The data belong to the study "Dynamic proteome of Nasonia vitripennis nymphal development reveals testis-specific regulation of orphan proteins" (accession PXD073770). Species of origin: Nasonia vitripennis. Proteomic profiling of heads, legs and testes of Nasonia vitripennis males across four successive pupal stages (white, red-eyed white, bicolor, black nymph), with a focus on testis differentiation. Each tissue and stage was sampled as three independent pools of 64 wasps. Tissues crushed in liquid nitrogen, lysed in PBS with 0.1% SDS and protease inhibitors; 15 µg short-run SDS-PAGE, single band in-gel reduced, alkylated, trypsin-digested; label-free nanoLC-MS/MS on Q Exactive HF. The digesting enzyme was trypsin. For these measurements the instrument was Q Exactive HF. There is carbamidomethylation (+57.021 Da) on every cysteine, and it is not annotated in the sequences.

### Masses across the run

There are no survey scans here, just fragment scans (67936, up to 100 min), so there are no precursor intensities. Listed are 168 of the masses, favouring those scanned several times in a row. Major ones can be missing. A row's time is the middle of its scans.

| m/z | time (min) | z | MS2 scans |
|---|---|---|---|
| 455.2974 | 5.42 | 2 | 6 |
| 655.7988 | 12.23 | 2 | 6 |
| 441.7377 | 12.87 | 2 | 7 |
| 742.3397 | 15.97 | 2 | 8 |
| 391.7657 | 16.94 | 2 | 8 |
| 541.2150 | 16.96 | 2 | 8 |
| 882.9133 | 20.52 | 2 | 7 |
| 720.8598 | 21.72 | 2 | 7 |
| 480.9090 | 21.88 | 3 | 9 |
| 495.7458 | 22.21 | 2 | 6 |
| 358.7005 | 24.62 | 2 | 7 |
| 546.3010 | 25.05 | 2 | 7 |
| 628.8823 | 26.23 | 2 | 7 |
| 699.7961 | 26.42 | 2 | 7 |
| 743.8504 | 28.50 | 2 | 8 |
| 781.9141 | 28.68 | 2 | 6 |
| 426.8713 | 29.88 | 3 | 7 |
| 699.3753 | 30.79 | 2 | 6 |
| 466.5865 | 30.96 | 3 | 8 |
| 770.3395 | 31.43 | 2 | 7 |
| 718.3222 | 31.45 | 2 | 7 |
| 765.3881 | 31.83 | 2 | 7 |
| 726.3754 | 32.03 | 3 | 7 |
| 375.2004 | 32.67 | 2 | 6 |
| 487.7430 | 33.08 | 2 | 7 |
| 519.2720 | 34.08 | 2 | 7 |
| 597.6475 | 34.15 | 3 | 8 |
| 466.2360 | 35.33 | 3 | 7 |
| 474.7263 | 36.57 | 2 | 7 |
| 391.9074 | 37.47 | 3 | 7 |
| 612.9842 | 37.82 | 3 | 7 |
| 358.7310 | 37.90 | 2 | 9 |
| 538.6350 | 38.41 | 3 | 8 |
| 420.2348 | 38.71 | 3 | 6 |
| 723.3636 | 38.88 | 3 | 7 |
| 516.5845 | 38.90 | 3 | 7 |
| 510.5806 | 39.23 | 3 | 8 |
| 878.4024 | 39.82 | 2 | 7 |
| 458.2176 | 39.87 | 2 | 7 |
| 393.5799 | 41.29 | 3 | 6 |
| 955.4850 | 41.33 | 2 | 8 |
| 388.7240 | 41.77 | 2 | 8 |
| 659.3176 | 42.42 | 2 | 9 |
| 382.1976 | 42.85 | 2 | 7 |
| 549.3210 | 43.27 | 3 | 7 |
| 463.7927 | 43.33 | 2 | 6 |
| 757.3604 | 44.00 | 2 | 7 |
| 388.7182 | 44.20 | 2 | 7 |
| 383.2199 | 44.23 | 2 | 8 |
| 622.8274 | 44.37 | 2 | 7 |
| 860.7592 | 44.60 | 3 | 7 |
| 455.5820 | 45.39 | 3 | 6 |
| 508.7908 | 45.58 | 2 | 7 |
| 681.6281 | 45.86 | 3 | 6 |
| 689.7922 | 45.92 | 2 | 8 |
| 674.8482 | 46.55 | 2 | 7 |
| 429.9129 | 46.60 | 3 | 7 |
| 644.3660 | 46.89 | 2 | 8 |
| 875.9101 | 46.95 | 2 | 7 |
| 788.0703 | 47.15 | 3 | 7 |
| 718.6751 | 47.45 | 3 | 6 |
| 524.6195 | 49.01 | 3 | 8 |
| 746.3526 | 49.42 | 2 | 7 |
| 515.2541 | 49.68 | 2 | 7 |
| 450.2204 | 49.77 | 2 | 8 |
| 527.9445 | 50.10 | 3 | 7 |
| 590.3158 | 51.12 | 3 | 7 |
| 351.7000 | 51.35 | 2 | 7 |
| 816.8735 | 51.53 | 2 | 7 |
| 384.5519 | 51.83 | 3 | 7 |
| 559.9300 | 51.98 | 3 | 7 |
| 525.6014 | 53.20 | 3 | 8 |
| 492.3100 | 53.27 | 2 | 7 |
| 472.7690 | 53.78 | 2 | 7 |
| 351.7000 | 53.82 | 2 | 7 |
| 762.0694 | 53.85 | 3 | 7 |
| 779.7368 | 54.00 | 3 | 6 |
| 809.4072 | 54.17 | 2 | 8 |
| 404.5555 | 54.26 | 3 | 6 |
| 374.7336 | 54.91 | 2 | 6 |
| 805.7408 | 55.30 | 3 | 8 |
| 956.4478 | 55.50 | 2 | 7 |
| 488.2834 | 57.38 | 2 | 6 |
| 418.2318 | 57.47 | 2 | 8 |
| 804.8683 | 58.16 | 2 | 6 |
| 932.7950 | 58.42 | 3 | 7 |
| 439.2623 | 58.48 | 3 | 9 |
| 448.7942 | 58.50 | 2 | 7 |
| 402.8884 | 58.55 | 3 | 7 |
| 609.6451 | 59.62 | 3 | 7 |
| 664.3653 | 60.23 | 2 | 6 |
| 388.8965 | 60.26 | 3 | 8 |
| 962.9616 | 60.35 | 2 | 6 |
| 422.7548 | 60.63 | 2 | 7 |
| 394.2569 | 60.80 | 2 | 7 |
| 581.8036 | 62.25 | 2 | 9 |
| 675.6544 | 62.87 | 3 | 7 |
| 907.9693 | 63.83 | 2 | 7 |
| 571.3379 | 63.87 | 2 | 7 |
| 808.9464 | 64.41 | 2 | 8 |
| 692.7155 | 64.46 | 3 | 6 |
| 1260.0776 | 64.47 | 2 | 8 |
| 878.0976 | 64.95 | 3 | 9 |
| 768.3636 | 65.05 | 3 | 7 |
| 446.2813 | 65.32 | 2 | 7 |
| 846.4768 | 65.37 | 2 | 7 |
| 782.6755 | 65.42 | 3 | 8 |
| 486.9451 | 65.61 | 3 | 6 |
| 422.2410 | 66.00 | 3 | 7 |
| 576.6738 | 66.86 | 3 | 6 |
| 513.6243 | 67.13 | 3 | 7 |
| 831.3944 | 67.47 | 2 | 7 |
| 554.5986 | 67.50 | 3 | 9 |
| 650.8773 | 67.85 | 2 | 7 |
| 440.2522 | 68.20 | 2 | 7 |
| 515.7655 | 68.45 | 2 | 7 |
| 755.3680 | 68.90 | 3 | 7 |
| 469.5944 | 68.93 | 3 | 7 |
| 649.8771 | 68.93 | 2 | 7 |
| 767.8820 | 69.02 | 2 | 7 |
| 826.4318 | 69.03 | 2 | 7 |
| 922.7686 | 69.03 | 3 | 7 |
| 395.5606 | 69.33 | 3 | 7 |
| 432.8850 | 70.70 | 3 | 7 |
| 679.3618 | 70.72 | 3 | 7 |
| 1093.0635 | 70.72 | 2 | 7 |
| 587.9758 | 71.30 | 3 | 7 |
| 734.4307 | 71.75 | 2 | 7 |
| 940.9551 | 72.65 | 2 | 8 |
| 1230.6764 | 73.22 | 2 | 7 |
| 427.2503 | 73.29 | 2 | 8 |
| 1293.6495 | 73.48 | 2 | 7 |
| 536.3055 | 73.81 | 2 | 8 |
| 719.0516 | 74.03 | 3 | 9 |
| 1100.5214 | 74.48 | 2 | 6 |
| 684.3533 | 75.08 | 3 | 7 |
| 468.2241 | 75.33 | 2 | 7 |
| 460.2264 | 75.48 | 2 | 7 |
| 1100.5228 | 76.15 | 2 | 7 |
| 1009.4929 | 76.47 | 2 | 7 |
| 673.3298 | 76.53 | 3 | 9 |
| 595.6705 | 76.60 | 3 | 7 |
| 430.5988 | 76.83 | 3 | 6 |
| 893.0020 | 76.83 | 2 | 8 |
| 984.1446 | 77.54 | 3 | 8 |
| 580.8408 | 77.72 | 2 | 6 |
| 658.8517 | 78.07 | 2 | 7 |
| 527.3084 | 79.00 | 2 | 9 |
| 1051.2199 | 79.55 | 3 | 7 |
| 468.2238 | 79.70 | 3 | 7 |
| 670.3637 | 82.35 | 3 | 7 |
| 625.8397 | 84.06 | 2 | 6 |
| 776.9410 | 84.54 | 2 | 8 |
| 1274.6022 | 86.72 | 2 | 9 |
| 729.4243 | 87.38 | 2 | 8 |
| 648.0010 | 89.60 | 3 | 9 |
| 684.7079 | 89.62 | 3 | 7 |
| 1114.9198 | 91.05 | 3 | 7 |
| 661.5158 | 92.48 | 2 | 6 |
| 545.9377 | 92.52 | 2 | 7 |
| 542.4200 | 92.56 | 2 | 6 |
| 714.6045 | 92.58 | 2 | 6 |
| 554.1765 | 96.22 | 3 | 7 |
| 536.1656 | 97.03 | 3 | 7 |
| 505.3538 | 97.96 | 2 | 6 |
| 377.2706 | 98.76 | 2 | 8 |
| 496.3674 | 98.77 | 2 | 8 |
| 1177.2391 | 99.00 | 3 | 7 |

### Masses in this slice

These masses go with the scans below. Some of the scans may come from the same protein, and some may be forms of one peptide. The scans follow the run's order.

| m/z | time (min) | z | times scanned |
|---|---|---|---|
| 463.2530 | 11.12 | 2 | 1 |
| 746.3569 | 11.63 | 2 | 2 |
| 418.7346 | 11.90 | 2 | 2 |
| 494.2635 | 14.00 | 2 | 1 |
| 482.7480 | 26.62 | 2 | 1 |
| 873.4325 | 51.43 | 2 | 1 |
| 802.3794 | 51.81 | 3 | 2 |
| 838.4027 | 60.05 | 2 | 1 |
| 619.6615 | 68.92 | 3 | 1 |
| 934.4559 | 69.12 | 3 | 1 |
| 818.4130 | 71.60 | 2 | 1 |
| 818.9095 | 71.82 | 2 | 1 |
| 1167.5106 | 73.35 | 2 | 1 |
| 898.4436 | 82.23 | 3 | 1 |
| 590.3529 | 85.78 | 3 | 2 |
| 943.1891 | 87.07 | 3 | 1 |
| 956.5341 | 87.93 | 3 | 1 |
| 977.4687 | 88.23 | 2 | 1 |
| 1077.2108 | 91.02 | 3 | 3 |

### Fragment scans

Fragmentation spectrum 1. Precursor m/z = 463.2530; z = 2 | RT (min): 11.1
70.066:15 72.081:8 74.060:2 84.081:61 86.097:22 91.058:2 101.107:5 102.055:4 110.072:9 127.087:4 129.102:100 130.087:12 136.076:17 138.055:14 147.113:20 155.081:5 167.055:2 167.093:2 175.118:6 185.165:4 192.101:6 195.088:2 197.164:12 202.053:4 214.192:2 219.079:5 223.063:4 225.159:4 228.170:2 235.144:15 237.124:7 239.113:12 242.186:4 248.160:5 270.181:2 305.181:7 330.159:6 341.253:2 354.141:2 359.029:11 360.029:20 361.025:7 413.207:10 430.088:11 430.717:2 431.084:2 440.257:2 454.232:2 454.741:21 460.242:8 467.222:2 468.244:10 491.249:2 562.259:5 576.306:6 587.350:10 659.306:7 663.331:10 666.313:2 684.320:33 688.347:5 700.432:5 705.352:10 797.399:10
Peaks accounted for:
- y1+ +K, 147.113
- y2+ +T, 248.160
- y3+ +G, 305.181
- y4+ +Y, 468.244
- y6+ +SE, 684.320
- y7+ +I, 797.399
- b2+ +KI, 242.186
- y1-H2O+, 129.102
- y1-NH3+, 130.087
- y6-H2O+, 666.313
- b2-NH3+, 225.159
- a1+, 101.107
- a2+, 214.192
- parent-NH3++, 454.741
- imm. T, 74.060
- imm. K-NH3, 84.081
- imm. L/I, 86.097
- imm. E, 102.055
- imm. Y, 136.076
Sequence: KISEYGTK
Conf.: 99%
From: Catenin alpha (A0A7M7QLP1)

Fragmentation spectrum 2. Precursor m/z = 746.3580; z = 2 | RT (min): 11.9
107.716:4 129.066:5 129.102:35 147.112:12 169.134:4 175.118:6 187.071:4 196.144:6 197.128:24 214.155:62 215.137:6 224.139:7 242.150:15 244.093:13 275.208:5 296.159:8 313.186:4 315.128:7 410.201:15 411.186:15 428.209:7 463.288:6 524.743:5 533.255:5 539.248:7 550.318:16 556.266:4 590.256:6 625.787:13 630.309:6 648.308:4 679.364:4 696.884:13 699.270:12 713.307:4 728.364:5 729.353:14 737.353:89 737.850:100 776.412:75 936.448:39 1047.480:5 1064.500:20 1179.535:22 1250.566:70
Peaks accounted for:
- y1+ +K, 147.112
- y2+ +K, 275.208
- y4+ +ST, 463.288
- y5+ +S, 550.318
- y6+ +E, 679.364
- y7+ +P, 776.412
- y8+ +C, 936.448
- y9+ +Q, 1064.500
- y10+ +D, 1179.535
- y11+ +A, 1250.566
- y11++, 625.787
- b2+ +QI, 242.150
- b3+ +A, 313.186
- b4+ +D, 428.209
- b5+ +Q, 556.266
- y1-H2O+, 129.102
- y9-NH3+, 1047.480
- b2-H2O+, 224.139
- b3-NH3+, 296.159
- b4-H2O+, 410.201
- b4-NH3+, 411.186
- b5-NH3+, 539.248
- b6-NH3+, 699.270
- a2+, 214.155
- parent-H2O++, 737.353
- parent-NH3++, 737.850
- AD internal, 187.071
- DQ internal, 244.093
- ADQ internal, 315.128
- PESSTK internal, 630.309
Sequence: QIADQCPESSTKK
Conf.: 99%
From: Catenin alpha (A0A7M7QLP1)

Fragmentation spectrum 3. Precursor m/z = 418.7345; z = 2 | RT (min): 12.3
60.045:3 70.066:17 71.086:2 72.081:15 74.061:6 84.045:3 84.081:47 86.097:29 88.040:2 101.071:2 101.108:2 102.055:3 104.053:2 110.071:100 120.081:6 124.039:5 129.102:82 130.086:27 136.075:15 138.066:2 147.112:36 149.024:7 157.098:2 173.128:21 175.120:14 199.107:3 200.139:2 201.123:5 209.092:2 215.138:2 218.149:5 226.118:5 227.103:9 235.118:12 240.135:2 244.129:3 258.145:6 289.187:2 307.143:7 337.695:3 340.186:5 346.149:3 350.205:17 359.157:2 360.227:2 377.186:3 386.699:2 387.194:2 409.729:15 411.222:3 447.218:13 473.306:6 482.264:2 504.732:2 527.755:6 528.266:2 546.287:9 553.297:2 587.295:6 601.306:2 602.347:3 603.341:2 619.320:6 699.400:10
Peaks accounted for:
- y1+ +K, 147.112
- y2+ +A, 218.149
- y3+ +A, 289.187
- y4+ +A, 360.227
- y5+ +L, 473.306
- y6+ +E, 602.347
- y7+ +P, 699.400
- y7++, 350.205
- b2+ +HP, 235.118
- b6+, 619.320
- y1-H2O+, 129.102
- y1-NH3+, 130.086
- y2-H2O+, 200.139
- y2-NH3+, 201.123
- b3-H2O+, 346.149
- b6-H2O+, 601.306
- parent-H2O++, 409.729
- PE-CO internal, 199.107
- PE-H2O internal, 209.092
- PE internal, 227.103
- PEL internal, 340.186
- PELA internal, 411.222
- PELAAA internal, 553.297
- imm. P, 70.066
- imm. E-H2O, 84.045
- imm. K-NH3, 84.081
- imm. L/I, 86.097
- imm. K, 101.108
- imm. E, 102.055
- imm. H, 110.071
Sequence: HPELAAAK
Conf.: 99%
From: Catenin alpha (A0A7M7QLP1)

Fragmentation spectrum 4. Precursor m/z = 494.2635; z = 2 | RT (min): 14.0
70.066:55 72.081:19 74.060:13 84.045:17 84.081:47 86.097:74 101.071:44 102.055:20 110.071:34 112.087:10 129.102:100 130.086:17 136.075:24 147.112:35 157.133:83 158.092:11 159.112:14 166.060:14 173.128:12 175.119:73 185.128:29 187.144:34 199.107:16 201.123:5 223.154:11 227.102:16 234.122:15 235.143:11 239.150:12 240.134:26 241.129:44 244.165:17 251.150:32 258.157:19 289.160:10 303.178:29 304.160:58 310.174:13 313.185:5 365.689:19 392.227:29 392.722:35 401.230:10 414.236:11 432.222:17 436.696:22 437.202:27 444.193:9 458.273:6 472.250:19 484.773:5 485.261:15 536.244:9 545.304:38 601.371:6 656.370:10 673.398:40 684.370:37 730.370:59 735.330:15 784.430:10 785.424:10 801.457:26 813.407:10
Peaks accounted for:
- y1+ +R, 175.119
- y2+ +E, 304.160
- y6+, 730.370
- y6++, 365.689
- b2+ +TR, 258.157
- b6+, 684.370
- b7+ +E, 813.407
- y1-NH3+, 158.092
- b2-NH3+, 241.129
- a1+, 74.060
- a6+, 656.370
- parent-H2O++, 485.261
- imm. P, 70.066
- imm. E-H2O, 84.045
- imm. L/I, 86.097
- imm. E, 102.055
- imm. R-NH3, 112.087
Sequence: TRPSLEER
Conf.: 80%
From: Catenin alpha (A0A7M7QLP1), if the peptide is right
Another precursor seems to contribute: AIQKLEQR, 2+, precursor 493.29. Ions: b2+ 185.128, y2+ 303.178, b3+ 313.185, y3+ 432.222, y4+ 545.304, y5+ 673.398, y6+ 801.457

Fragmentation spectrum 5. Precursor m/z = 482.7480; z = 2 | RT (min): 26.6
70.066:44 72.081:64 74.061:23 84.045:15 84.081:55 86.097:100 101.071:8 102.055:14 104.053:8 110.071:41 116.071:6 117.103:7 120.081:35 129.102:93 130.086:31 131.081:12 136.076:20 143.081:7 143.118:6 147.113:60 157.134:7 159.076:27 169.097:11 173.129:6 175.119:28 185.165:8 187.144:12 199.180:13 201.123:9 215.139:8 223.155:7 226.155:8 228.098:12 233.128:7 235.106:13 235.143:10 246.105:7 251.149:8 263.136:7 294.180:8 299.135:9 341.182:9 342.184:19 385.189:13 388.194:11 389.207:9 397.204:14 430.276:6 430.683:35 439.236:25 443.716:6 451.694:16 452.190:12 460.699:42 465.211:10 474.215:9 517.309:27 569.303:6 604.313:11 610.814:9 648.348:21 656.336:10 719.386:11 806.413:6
Peaks accounted for:
- y1+ +R, 175.119
- y4+ +IAA, 430.276
- y5+ +S, 517.309
- y6+ +M, 648.348
- y7+ +A, 719.386
- y8+ +S, 806.413
- b2+ +TG, 159.076
- b3+ +S, 246.105
- b3-H2O+, 228.098
- b4-H2O+, 299.135
- a1+, 74.061
- a2+, 131.081
- imm. L/I, 86.097
- imm. M, 104.053
Sequence: TGSAMSIAAR
Conf.: 99%
From: Catenin alpha (A0A7M7QLP1)

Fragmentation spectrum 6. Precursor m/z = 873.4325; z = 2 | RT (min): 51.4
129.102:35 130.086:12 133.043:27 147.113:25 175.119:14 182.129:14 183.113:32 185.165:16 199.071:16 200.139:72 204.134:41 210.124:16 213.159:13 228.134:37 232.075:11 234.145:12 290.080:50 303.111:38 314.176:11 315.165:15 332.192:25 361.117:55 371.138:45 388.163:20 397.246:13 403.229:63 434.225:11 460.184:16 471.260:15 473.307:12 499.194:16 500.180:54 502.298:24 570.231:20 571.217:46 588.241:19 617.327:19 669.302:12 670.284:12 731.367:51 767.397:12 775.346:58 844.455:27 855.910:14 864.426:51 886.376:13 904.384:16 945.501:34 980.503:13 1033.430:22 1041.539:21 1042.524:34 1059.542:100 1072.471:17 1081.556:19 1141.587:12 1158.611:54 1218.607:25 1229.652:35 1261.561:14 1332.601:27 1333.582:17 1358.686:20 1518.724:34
Peaks accounted for:
- y1+ +K, 147.113
- y2+ +G, 204.134
- y3+ +Q, 332.192
- y4+ +A, 403.229
- y5+ +V, 502.298
- y6+ +D, 617.327
- y7+ +N, 731.367
- y8+ +I, 844.455
- y9+ +T, 945.501
- y10+ +N, 1059.542
- y11+ +V, 1158.611
- y12+ +A, 1229.652
- y13+ +E, 1358.686
- y14+ +C, 1518.724
- b2+ +QV, 228.134
- b3+ +C, 388.163
- b5+ +EA, 588.241
- y1-H2O+, 129.102
- y1-NH3+, 130.086
- y3-NH3+, 315.165
- y10-H2O+, 1041.539
- y10-NH3+, 1042.524
- y11-NH3+, 1141.587
- b2-H2O+, 210.124
- b3-NH3+, 371.138
- b4-H2O+, 499.194
- b4-NH3+, 500.180
- b5-H2O+, 570.231
- b5-NH3+, 571.217
- b6-H2O+, 669.302
- b6-NH3+, 670.284
- a2+, 200.139
- parent-H2O++, 864.426
- CE internal, 290.080
- CEA internal, 361.117
- VCEA internal, 460.184
- imm. C(cam), 133.043
Sequence: QVCEAVNTINDVAQGK
Conf.: 99%
From: Catenin alpha (A0A7M7QLP1)
Another precursor seems to contribute: LVTTLHTATGYDLNVK, 2+, precursor 873.48. Ions: b2+ 213.159, y4+ 473.307, y9+ 980.503, y10+ 1081.556, y11+ 1218.607

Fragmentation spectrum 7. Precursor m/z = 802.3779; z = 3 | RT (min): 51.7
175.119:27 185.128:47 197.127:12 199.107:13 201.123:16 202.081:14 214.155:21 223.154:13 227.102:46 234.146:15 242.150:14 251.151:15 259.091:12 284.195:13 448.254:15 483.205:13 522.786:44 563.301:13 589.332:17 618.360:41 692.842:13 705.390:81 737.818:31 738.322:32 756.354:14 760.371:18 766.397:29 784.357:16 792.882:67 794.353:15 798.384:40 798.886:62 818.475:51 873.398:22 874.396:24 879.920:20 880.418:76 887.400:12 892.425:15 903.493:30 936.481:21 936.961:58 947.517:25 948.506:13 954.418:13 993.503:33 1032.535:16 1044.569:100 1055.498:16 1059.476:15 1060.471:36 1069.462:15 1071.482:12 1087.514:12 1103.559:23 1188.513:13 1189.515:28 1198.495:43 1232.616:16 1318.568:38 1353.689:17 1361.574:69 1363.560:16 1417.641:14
Peaks accounted for:
- y1+ +R, 175.119
- y4+ +TTA, 448.254
- y6+ +GI, 618.360
- y7+ +S, 705.390
- y8+ +I, 818.475
- y9+ +E, 947.517
- y10+ +P, 1044.569
- y10++, 522.786
- b10+, 954.418
- b11+ +D, 1069.462
- b12+ +E, 1198.495
- b13+ +Y, 1361.574
- b21-H2O++, 1071.482
Sequence: SSAQTGEHGVDEYPEISGITTAR
Conf.: 90%
From: Catenin alpha (A0A7M7QLP1)

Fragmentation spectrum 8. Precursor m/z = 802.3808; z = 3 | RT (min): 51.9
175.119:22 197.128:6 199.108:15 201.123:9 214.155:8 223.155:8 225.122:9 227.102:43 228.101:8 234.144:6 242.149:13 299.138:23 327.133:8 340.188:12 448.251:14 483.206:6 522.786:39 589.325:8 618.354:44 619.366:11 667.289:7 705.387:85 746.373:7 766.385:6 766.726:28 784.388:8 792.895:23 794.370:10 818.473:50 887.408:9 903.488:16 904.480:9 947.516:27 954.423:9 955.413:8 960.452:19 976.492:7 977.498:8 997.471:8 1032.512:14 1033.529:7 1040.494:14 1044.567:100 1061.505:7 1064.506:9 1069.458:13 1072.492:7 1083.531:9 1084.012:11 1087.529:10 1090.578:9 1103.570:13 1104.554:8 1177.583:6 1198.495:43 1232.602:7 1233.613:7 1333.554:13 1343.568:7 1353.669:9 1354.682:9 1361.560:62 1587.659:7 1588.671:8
Same precursor as scan 7 and at about the same time. Shared peaks include scan 7's y1+, y4+, y6+, y7+, y8+, y9+, y10+ and y10++.
Peaks accounted for:
- y1+ +R, 175.119
- y4+ +TTA, 448.251
- y6+ +GI, 618.354
- y7+ +S, 705.387
- y8+ +I, 818.473
- y9+ +E, 947.516
- y10+ +P, 1044.567
- y10++, 522.786
- b10+, 954.423
- b11+ +D, 1069.458
- b12+ +E, 1198.495
- b13+ +Y, 1361.560
- b15+ +PE, 1587.659
- b3-H2O+, 228.101
- PE-CO internal, 199.108
- IS internal, 201.123
- PE internal, 227.102
- PEI internal, 340.188
- b15+ isotope, 1588.671
Sequence: SSAQTGEHGVDEYPEISGITTAR
Conf.: 90%
From: Catenin alpha (A0A7M7QLP1)

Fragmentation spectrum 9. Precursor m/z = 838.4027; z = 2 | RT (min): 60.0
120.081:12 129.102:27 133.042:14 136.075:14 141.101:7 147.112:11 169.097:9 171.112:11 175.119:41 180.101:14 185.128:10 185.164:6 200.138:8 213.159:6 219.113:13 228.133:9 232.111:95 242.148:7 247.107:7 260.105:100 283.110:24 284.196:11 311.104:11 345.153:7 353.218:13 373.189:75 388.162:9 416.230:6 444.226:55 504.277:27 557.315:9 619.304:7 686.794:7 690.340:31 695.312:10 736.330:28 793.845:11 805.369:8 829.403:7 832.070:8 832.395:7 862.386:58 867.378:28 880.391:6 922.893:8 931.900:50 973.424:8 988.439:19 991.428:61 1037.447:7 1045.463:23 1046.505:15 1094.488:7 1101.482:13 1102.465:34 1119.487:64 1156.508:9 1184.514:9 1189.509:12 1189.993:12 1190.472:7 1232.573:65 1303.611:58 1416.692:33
Peaks accounted for:
- y1+ +R, 175.119
- y4+ +TLD, 504.277
- y5+ +D, 619.304
- y6+ +A, 690.340
- y7+ +D, 805.369
- y8+ +G, 862.386
- y9+ +E, 991.428
- y10+ +Q, 1119.487
- y11+ +L, 1232.573
- y12+ +A, 1303.611
- y13+ +L, 1416.692
- b2+ +CV, 260.105
- b3+ +L, 373.189
- b4+ +A, 444.226
- b5+ +L, 557.315
- y9-H2O+, 973.424
- y10-H2O+, 1101.482
- y10-NH3+, 1102.465
- a1+, 133.042
- a2+, 232.111
- a4+, 416.230
- LA internal, 185.128
- VL-CO internal, 185.164
- VL internal, 213.159
- LQ internal, 242.148
- VLA internal, 284.196
Sequence: CVLALQEGDADTLDR
Conf.: 99%
From: Catenin alpha (A0A7M7QLP1)

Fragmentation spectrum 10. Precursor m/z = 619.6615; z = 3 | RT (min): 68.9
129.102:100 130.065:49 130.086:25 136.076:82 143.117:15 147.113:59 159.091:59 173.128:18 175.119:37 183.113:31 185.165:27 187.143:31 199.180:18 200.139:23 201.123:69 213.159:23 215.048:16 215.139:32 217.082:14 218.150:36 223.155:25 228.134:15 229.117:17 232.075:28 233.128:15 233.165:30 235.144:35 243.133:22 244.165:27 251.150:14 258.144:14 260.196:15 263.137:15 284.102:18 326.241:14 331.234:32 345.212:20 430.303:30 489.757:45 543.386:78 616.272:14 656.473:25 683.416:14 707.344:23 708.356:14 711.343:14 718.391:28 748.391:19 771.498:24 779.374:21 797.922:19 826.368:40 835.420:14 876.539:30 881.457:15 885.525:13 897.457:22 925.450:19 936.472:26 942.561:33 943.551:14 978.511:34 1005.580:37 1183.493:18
Peaks accounted for:
- y1+ +K, 147.113
- y2+ +A, 218.150
- y3+ +L, 331.234
- y4+ +V, 430.303
- y5+ +I, 543.386
- y6+ +I, 656.473
- y7+ +D, 771.498
- y9+ +GN, 942.561
- b2+ +EV, 229.117
- y1-H2O+, 129.102
- y1-NH3+, 130.086
- y2-H2O+, 200.139
- b6-H2O+, 711.343
- b7-H2O+, 826.368
- b11-H2O+, 1183.493
- a2+, 201.123
- IIV internal, 326.241
- imm. W, 159.091
Sequence: EVAKWDDAGNDIIVLAK
Conf.: 99%
From: Catenin alpha (A0A7M7QLP1)

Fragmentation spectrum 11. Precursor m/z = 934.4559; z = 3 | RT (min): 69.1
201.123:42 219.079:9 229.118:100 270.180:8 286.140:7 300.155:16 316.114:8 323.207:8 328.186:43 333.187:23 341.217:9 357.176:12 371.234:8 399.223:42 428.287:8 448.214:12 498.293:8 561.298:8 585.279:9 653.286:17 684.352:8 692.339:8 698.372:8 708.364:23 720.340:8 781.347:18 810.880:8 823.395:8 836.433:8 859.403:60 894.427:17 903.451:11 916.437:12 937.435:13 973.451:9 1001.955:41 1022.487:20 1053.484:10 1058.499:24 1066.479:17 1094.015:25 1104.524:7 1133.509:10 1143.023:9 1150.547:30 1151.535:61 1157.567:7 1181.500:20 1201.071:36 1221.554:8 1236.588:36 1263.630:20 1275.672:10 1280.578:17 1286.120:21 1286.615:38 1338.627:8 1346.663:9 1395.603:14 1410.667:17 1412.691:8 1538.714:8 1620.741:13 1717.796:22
Peaks accounted for:
- y3+ +ASR, 333.187
- y4+ +D, 448.214
- y5+ +I, 561.298
- y6+ +F, 708.364
- y7+ +D, 823.395
- y8+ +N, 937.435
- y9+ +E, 1066.479
- y10+ +D, 1181.500
- y11+ +V, 1280.578
- y12+ +D, 1395.603
- y14+ +PK, 1620.741
- y14++, 810.880
- y15+ +P, 1717.796
- y15++, 859.403
- y16++ +N, 916.437
- y17++ +N, 973.451
- y18++ +G, 1001.955
- y19++ +L, 1058.499
- y20++ +A, 1094.015
- y21++ +D, 1151.535
- y22++ +V, 1201.071
- y23++ +A, 1236.588
- y24++ +V, 1286.120
- b2+ +VE, 229.118
- b3+ +V, 328.186
- b4+ +A, 399.223
- b5+ +V, 498.293
- b7+ +DA, 684.352
- y21-NH3++, 1143.023
- a2+, 201.123
- VAV internal, 270.180
- AVD internal, 286.140
- EVA internal, 300.155
- PPK internal, 323.207
- AVDA internal, 357.176
- y24++ isotope, 1286.615
Sequence: VEVAVDALGNNPPKDVDENDFIDASR isolated at M+2
Conf.: 99%
From: Catenin alpha (A0A7M7QLP1)

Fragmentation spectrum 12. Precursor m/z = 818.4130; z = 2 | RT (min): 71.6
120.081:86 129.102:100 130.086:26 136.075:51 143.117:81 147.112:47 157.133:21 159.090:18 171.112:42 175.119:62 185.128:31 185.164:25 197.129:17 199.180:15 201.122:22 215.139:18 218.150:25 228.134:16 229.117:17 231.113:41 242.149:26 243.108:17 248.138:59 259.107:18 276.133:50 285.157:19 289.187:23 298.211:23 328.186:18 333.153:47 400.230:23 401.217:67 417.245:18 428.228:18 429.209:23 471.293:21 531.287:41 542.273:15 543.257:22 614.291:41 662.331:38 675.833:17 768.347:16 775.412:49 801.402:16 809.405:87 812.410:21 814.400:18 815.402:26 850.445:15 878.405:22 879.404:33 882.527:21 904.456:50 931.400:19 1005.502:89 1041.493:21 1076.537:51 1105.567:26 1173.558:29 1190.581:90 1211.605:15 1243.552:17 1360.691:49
Peaks accounted for:
- y1+ +K, 147.112
- y2+ +A, 218.150
- y3+ +A, 289.187
- y4+ +Q, 417.245
- y5+ +N, 531.287
- y6+ +M, 662.331
- y7+ +L, 775.412
- y8+ +E, 904.456
- y9+ +T, 1005.502
- y10+ +A, 1076.537
- y11+ +N, 1190.581
- y13+ +GI, 1360.691
- b2+ +QF, 276.133
- b3+ +G, 333.153
- y1-H2O+, 129.102
- y1-NH3+, 130.086
- y2-NH3+, 201.122
- y11-NH3+, 1173.558
- b2-NH3+, 259.107
- b4-H2O+, 428.228
- b4-NH3+, 429.209
- b5-H2O+, 542.273
- b5-NH3+, 543.257
- b6-NH3+, 614.291
- a2+, 248.138
- parent-H2O++, 809.405
- GI-CO internal, 143.117
- GI internal, 171.112
- IN internal, 228.134
- NQ internal, 243.108
- GIN internal, 285.157
- imm. F, 120.081
Sequence: QFGINATELMNQAAK
Conf.: 99%
From: Catenin alpha (A0A7M7QLP1)

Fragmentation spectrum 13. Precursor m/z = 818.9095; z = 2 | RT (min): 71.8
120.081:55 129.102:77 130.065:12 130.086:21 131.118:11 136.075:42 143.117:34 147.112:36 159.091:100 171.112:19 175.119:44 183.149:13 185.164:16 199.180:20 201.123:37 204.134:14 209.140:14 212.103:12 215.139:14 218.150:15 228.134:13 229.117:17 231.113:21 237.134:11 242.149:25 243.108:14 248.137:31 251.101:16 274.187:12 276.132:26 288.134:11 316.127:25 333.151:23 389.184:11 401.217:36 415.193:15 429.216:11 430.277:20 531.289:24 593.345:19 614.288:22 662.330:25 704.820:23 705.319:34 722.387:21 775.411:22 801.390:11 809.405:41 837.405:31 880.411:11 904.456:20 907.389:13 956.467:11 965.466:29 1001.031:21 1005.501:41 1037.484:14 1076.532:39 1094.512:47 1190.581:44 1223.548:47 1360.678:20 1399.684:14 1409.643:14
Peaks accounted for:
- y1+ +K, 147.112
- y2+ +A, 218.150
- y5+ +NQA, 531.289
- y6+ +M, 662.330
- y7+ +L, 775.411
- y8+ +E, 904.456
- y9+ +T, 1005.501
- y10+ +A, 1076.532
- y11+ +N, 1190.581
- y13+ +GI, 1360.678
- b2+ +QF, 276.132
- b3+ +G, 333.151
- y1-H2O+, 129.102
- y1-NH3+, 130.086
- y2-NH3+, 201.123
- b3-NH3+, 316.127
- b4-NH3+, 429.216
- b6-NH3+, 614.288
- b9-H2O+, 956.467
- a2+, 248.137
- parent-H2O++, 809.405
- imm. F, 120.081
Sequence: QFGINATELMNQAAK isolated at M+1
Conf.: 99%
From: Catenin alpha (A0A7M7QLP1)

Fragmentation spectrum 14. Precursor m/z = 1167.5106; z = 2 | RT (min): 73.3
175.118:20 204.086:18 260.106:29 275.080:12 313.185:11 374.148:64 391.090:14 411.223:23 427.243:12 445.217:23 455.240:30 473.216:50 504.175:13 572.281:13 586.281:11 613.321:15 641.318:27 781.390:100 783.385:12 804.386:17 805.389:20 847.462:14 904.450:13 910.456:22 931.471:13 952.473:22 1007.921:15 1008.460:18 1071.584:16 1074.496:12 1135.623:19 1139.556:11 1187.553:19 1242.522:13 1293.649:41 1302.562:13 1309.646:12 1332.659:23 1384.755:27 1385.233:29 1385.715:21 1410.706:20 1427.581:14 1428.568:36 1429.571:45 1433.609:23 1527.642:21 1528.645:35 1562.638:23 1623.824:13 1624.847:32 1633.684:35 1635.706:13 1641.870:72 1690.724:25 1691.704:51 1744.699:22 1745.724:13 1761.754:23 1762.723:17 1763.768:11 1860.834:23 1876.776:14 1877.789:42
Peaks accounted for:
- y3+ +YTK, 411.223
- y6+ +PCI, 781.390
- y10+, 1302.562
- y11+ +M, 1433.609
- y12+ +E, 1562.638
- y13+ +A, 1633.684
- y14+ +Q, 1761.754
- b2+ +VC, 260.106
- b3+ +N, 374.148
- b4+ +V, 473.216
- b5+ +V, 572.281
- y14-NH3+, 1744.699
- b11-H2O+, 1242.522
- NVV internal, 313.185
Sequence: VCNVVQAEMDNYEPCIYTK isolated at M+1
Conf.: 80%
Other possibilities: VCNVVQ[+0.9840]AEMDNYEPCIYTK (prob. 15%)
From: Catenin alpha (A0A7M7QLP1)

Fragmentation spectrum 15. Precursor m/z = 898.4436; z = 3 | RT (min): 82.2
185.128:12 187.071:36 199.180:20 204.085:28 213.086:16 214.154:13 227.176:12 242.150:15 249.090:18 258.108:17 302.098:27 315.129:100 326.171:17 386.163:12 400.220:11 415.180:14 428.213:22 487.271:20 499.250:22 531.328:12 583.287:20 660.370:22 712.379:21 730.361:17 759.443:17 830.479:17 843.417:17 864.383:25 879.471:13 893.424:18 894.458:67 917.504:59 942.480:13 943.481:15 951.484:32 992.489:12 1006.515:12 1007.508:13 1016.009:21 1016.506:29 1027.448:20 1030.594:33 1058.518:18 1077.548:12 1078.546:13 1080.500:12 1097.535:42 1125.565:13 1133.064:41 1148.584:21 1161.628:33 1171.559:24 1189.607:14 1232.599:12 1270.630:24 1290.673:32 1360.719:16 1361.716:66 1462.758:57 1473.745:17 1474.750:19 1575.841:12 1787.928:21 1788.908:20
Peaks accounted for:
- y4+, 531.328
- y5+ +E, 660.370
- y6+ +V, 759.443
- y7+ +A, 830.479
- y8+ +S, 917.504
- y9+ +I, 1030.594
- y10+ +M, 1161.628
- y11+ +E, 1290.673
- y12+ +A, 1361.716
- y13+ +T, 1462.758
- y14+ +I, 1575.841
- y16+ +PD, 1787.928
- y16++, 894.458
- y17++ +N, 951.484
- y18++ +E, 1016.009
- y19++ +Y, 1097.535
- y20++ +A, 1133.064
- y21++ +I, 1189.607
- b2+ +GE, 187.071
- b3+ +Q, 315.129
- b4+ +I, 428.213
- b5+ +A, 499.250
- y17-H2O++, 942.480
- y18-NH3++, 1007.508
- a4+, 400.220
- IA internal, 185.128
- PD internal, 213.086
- QI-CO internal, 214.154
- QI internal, 242.150
- EQ internal, 258.108
- PDI internal, 326.171
- y18++ isotope, 1016.506
Sequence: GEQIAYENPDITAEMISAVEEVRK isolated at M+1
Conf.: 99%
From: Catenin alpha (A0A7M7QLP1)

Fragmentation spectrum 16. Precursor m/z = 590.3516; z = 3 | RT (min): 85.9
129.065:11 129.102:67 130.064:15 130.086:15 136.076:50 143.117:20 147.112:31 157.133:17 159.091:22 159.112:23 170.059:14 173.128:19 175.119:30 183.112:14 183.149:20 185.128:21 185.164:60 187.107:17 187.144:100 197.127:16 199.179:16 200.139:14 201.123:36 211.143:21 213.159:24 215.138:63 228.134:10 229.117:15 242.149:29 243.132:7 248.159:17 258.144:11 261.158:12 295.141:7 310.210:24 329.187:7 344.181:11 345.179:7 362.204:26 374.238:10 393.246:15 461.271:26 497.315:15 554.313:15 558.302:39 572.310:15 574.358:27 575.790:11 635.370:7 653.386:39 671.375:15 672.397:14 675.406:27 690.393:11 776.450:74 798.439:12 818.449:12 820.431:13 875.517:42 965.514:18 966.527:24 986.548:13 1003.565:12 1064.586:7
Peaks accounted for:
- y1+ +K, 147.112
- y2+ +T, 248.159
- y3+ +N, 362.204
- y4+ +V, 461.271
- y5+ +L, 574.358
- y6+ +T, 675.406
- y7+ +T, 776.450
- y8+ +V, 875.517
- b2+ +TL, 215.138
- b3+ +E, 344.181
- b5+ +PL, 554.313
- b6+ +V, 653.386
- y1-H2O+, 129.102
- y1-NH3+, 130.086
- y3-NH3+, 345.179
- y9-NH3+, 986.548
- b2-H2O+, 197.127
- b6-H2O+, 635.370
- a2+, 187.144
- PLV internal, 310.210
Sequence: TLEPLVLQVTTLVNTK
Conf.: 99%
From: Catenin alpha (A0A7M7QLP1)

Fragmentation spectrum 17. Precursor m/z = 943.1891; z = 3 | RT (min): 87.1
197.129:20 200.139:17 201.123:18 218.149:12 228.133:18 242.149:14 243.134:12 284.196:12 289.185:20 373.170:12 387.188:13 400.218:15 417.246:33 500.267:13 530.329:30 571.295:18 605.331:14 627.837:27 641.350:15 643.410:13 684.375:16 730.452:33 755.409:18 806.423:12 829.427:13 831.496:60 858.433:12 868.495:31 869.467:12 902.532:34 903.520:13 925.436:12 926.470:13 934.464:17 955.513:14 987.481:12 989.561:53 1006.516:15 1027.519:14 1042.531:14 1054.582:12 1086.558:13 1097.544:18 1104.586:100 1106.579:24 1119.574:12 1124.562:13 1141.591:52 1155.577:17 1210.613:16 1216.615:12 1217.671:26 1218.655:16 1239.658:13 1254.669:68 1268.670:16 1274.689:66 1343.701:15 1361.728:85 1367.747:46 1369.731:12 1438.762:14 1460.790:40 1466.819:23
Peaks accounted for:
- y2+ +AK, 218.149
- y3+ +A, 289.185
- y4+ +Q, 417.246
- y5+ +I, 530.329
- y6+ +L, 643.410
- y7+ +S, 730.452
- y8+ +T, 831.496
- y9+ +A, 902.532
- y10+ +S, 989.561
- y11+ +D, 1104.586
- y12+ +L, 1217.671
- y13+ +G, 1274.689
- y14+ +S, 1361.728
- y15+ +V, 1460.790
- b6+, 641.350
- b7+ +N, 755.409
- b8+ +I, 868.495
- b9+ +S, 955.513
- b11+ +GE, 1141.591
- b11++, 571.295
- b12+ +L, 1254.669
- b12++, 627.837
- b13+ +I, 1367.747
- b13++, 684.375
- b14+ +V, 1466.819
- y2-H2O+, 200.139
- y2-NH3+, 201.123
- y4-NH3+, 400.218
- y14-H2O+, 1343.701
- b11-NH3+, 1124.562
- VQ internal, 228.133
- IQ internal, 242.149
- EL internal, 243.134
- SGLD internal, 373.170
- ISGE internal, 387.188
Sequence: VKADVQNISGELIVSGLDSATSLIQAAK
Conf.: 99%
From: Catenin alpha (A0A7M7QLP1)

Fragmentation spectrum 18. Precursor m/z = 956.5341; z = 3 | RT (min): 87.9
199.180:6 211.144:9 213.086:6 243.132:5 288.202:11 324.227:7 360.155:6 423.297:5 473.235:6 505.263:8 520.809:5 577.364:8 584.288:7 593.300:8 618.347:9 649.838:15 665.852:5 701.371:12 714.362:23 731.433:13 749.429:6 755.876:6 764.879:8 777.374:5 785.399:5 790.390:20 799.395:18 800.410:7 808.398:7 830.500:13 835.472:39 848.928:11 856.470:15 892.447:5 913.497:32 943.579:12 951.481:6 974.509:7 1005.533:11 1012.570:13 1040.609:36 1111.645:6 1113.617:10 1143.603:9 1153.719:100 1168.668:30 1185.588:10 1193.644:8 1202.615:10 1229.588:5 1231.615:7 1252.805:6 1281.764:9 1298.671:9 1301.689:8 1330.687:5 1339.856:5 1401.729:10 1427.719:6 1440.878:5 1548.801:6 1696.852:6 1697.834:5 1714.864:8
Peaks accounted for:
- y5+, 505.263
- y6+ +I, 618.347
- y7+ +L, 731.433
- y8+ +V, 830.500
- y9+ +L, 943.579
- y11+ +PL, 1153.719
- y11++, 577.364
- y12+ +V, 1252.805
- y14+ +TS, 1440.878
- b7+, 749.429
- b9+ +SD, 951.481
- b11+ +SF, 1185.588
- b11++, 593.300
- b12+ +L, 1298.671
- b12++, 649.838
- b13+ +E, 1427.719
- b13++, 714.362
- b14++ +T, 764.879
- b15++ +S, 808.398
- b16+ +V, 1714.864
- b11-H2O++, 584.288
- b14-H2O++, 755.876
- b15-H2O++, 799.395
- b16-H2O+, 1696.852
- b16-NH3+, 1697.834
- b16-H2O++, 848.928
- PL internal, 211.144
- LE internal, 243.132
- PLL internal, 324.227
- VPLL internal, 423.297
Sequence: KAVVDHVSDSFLETSVPLLVLIDAATK
Conf.: 99%
From: Catenin alpha (A0A7M7QLP1)
Another precursor seems to contribute: ILNGELDHLPEVAFYM[+15.9949]VGPIEEVAAK, 3+, precursor 957.49. Ions: b8+ 892.447, y9+ 913.497, b9+ 1005.533, y10+ 1012.570, b13+ 1401.729, b14+ 1548.801

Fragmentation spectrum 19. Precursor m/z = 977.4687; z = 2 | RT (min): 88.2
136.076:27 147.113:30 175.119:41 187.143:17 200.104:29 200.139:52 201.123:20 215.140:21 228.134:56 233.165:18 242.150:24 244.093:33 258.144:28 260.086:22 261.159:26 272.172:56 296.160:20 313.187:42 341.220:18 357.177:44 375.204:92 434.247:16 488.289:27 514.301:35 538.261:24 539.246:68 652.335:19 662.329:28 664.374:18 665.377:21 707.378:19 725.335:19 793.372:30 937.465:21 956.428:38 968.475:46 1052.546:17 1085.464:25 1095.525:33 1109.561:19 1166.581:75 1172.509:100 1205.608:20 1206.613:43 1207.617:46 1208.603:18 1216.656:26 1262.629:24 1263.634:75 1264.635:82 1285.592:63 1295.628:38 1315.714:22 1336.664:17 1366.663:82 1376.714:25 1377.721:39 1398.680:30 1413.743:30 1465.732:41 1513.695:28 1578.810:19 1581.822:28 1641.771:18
Peaks accounted for:
- y1+ +K, 147.113
- y4+ +MGV, 434.247
- y6+ +NN, 662.329
- y7+ +M, 793.372
- y8+ +Y, 956.428
- y9+ +E, 1085.464
- y10+ +S, 1172.509
- y11+ +L, 1285.592
- y12+ +L, 1398.680
- y13+ +D, 1513.695
- y14+ +Q, 1641.771
- b2+ +QA, 200.104
- b3+ +L, 313.187
- b3-NH3+, 296.160
- b5-H2O+, 538.261
- b5-NH3+, 539.246
- b6-NH3+, 652.335
- parent-H2O++, 968.475
- LQD internal, 357.177
- imm. Y, 136.076
Sequence: QALQDLLSEYMNNMGVK
Conf.: 90%
From: Catenin alpha (A0A7M7QLP1)

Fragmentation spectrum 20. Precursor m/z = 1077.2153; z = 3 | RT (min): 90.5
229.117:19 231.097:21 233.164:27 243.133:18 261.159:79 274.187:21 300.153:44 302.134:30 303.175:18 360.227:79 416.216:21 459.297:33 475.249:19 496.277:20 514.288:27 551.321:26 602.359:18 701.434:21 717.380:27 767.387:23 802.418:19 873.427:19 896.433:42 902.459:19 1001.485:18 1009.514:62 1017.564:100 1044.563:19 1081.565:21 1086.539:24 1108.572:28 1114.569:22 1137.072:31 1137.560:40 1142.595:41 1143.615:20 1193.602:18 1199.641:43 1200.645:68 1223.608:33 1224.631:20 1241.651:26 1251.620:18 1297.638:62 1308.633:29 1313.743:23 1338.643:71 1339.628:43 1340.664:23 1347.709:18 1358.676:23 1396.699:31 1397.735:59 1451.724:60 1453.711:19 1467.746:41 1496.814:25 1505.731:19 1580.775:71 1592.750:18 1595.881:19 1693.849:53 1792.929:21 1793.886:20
Peaks accounted for:
- y2+ +NK, 261.159
- y3+ +V, 360.227
- y4+ +D, 475.249
- y6+ +LE, 717.380
- y9+ +NHI, 1081.565
- y11+ +SE, 1297.638
- y12+ +V, 1396.699
- y13+ +A, 1467.746
- y19++, 1086.539
- y20++ +T, 1137.072
- y21++ +I, 1193.602
- y23++ +DD, 1308.633
- b5+, 514.288
- b5-H2O+, 496.277
- EAV internal, 300.153
- TEA internal, 302.134
Sequence: VLTEAVDDITTIDDFLAVSENHILEDVNK isolated at M+1
Conf.: 90%
From: Catenin alpha (A0A7M7QLP1)

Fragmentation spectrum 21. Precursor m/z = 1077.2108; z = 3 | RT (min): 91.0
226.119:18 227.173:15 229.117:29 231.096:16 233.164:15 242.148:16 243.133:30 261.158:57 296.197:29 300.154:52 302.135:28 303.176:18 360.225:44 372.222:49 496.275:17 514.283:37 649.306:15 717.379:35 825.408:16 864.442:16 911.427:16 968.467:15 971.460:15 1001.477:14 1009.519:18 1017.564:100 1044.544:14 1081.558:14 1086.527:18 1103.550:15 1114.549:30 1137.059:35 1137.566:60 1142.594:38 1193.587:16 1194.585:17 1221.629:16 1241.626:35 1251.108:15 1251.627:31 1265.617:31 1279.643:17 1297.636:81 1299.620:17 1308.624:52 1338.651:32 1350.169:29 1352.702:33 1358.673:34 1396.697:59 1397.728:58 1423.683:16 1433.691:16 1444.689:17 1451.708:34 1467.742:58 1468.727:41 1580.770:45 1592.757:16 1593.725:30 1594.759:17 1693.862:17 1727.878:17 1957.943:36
Peaks accounted for:
- y2+ +NK, 261.158
- y3+ +V, 360.225
- y6+ +LED, 717.379
- y9+ +NHI, 1081.558
- y11+ +SE, 1297.636
- y11++, 649.306
- y12+ +V, 1396.697
- y13+ +A, 1467.742
- y15+ +FL, 1727.878
- y15++, 864.442
- y17+ +DD, 1957.943
- y19++ +TI, 1086.527
- y20++ +T, 1137.059
- y21++ +I, 1193.587
- y22++ +D, 1251.108
- y23++ +D, 1308.624
- b5+, 514.283
- y11-H2O+, 1279.643
- y23-H2O++, 1299.620
- b3-H2O+, 296.197
- b5-H2O+, 496.275
- b8-H2O+, 825.408
- EAV internal, 300.154
- TEA internal, 302.135
- y20++ isotope, 1137.566
Sequence: VLTEAVDDITTIDDFLAVSENHILEDVNK isolated at M+1
Conf.: 99%
From: Catenin alpha (A0A7M7QLP1)

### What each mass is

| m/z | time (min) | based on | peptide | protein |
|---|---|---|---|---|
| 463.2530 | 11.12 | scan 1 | KISEYGTK | Catenin alpha (A0A7M7QLP1) |
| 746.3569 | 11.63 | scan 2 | QIADQCPESSTKK | Catenin alpha (A0A7M7QLP1) |
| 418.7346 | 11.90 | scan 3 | HPELAAAK | Catenin alpha (A0A7M7QLP1) |
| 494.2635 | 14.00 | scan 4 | TRPSLEER (uncertain) | Catenin alpha (A0A7M7QLP1), if the peptide is right |
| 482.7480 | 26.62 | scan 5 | TGSAMSIAAR | Catenin alpha (A0A7M7QLP1) |
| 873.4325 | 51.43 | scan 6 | QVCEAVNTINDVAQGK | Catenin alpha (A0A7M7QLP1) |
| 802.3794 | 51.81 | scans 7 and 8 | SSAQTGEHGVDEYPEISGITTAR | Catenin alpha (A0A7M7QLP1) |
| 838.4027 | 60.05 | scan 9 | CVLALQEGDADTLDR | Catenin alpha (A0A7M7QLP1) |
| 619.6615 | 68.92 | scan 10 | EVAKWDDAGNDIIVLAK | Catenin alpha (A0A7M7QLP1) |
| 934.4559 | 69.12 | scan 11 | VEVAVDALGNNPPKDVDENDFIDASR isolated at M+2 | Catenin alpha (A0A7M7QLP1) |
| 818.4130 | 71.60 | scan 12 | QFGINATELMNQAAK | Catenin alpha (A0A7M7QLP1) |
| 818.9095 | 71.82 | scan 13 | QFGINATELMNQAAK isolated at M+1 | Catenin alpha (A0A7M7QLP1) |
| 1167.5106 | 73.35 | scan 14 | VCNVVQAEMDNYEPCIYTK isolated at M+1 (uncertain) | Catenin alpha (A0A7M7QLP1) |
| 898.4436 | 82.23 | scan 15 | GEQIAYENPDITAEMISAVEEVRK isolated at M+1 | Catenin alpha (A0A7M7QLP1) |
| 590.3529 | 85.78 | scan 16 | TLEPLVLQVTTLVNTK | Catenin alpha (A0A7M7QLP1) |
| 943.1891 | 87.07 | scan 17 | VKADVQNISGELIVSGLDSATSLIQAAK | Catenin alpha (A0A7M7QLP1) |
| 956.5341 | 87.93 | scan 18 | KAVVDHVSDSFLETSVPLLVLIDAATK | Catenin alpha (A0A7M7QLP1) |
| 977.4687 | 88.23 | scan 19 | QALQDLLSEYMNNMGVK | Catenin alpha (A0A7M7QLP1) |
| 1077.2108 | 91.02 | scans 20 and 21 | VLTEAVDDITTIDDFLAVSENHILEDVNK isolated at M+1 | Catenin alpha (A0A7M7QLP1) |

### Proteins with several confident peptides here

- Scans 1, 2, 3, 5, 6, 7, 8, 9, 10, 11, 12, 13, 14, 15, 16, 17, 18, 19, 20 and 21: 17 peptides of Catenin alpha (A0A7M7QLP1). These scans cover residues 27-42, 73-106, 176-190, 228-235, 244-259, 338-354, 380-406, 493-536, 548-566, 587-612, 653-675, 706-722, 753-760, 767-779 and 801-828 of its 910 residues. Scan 4 may belong here too.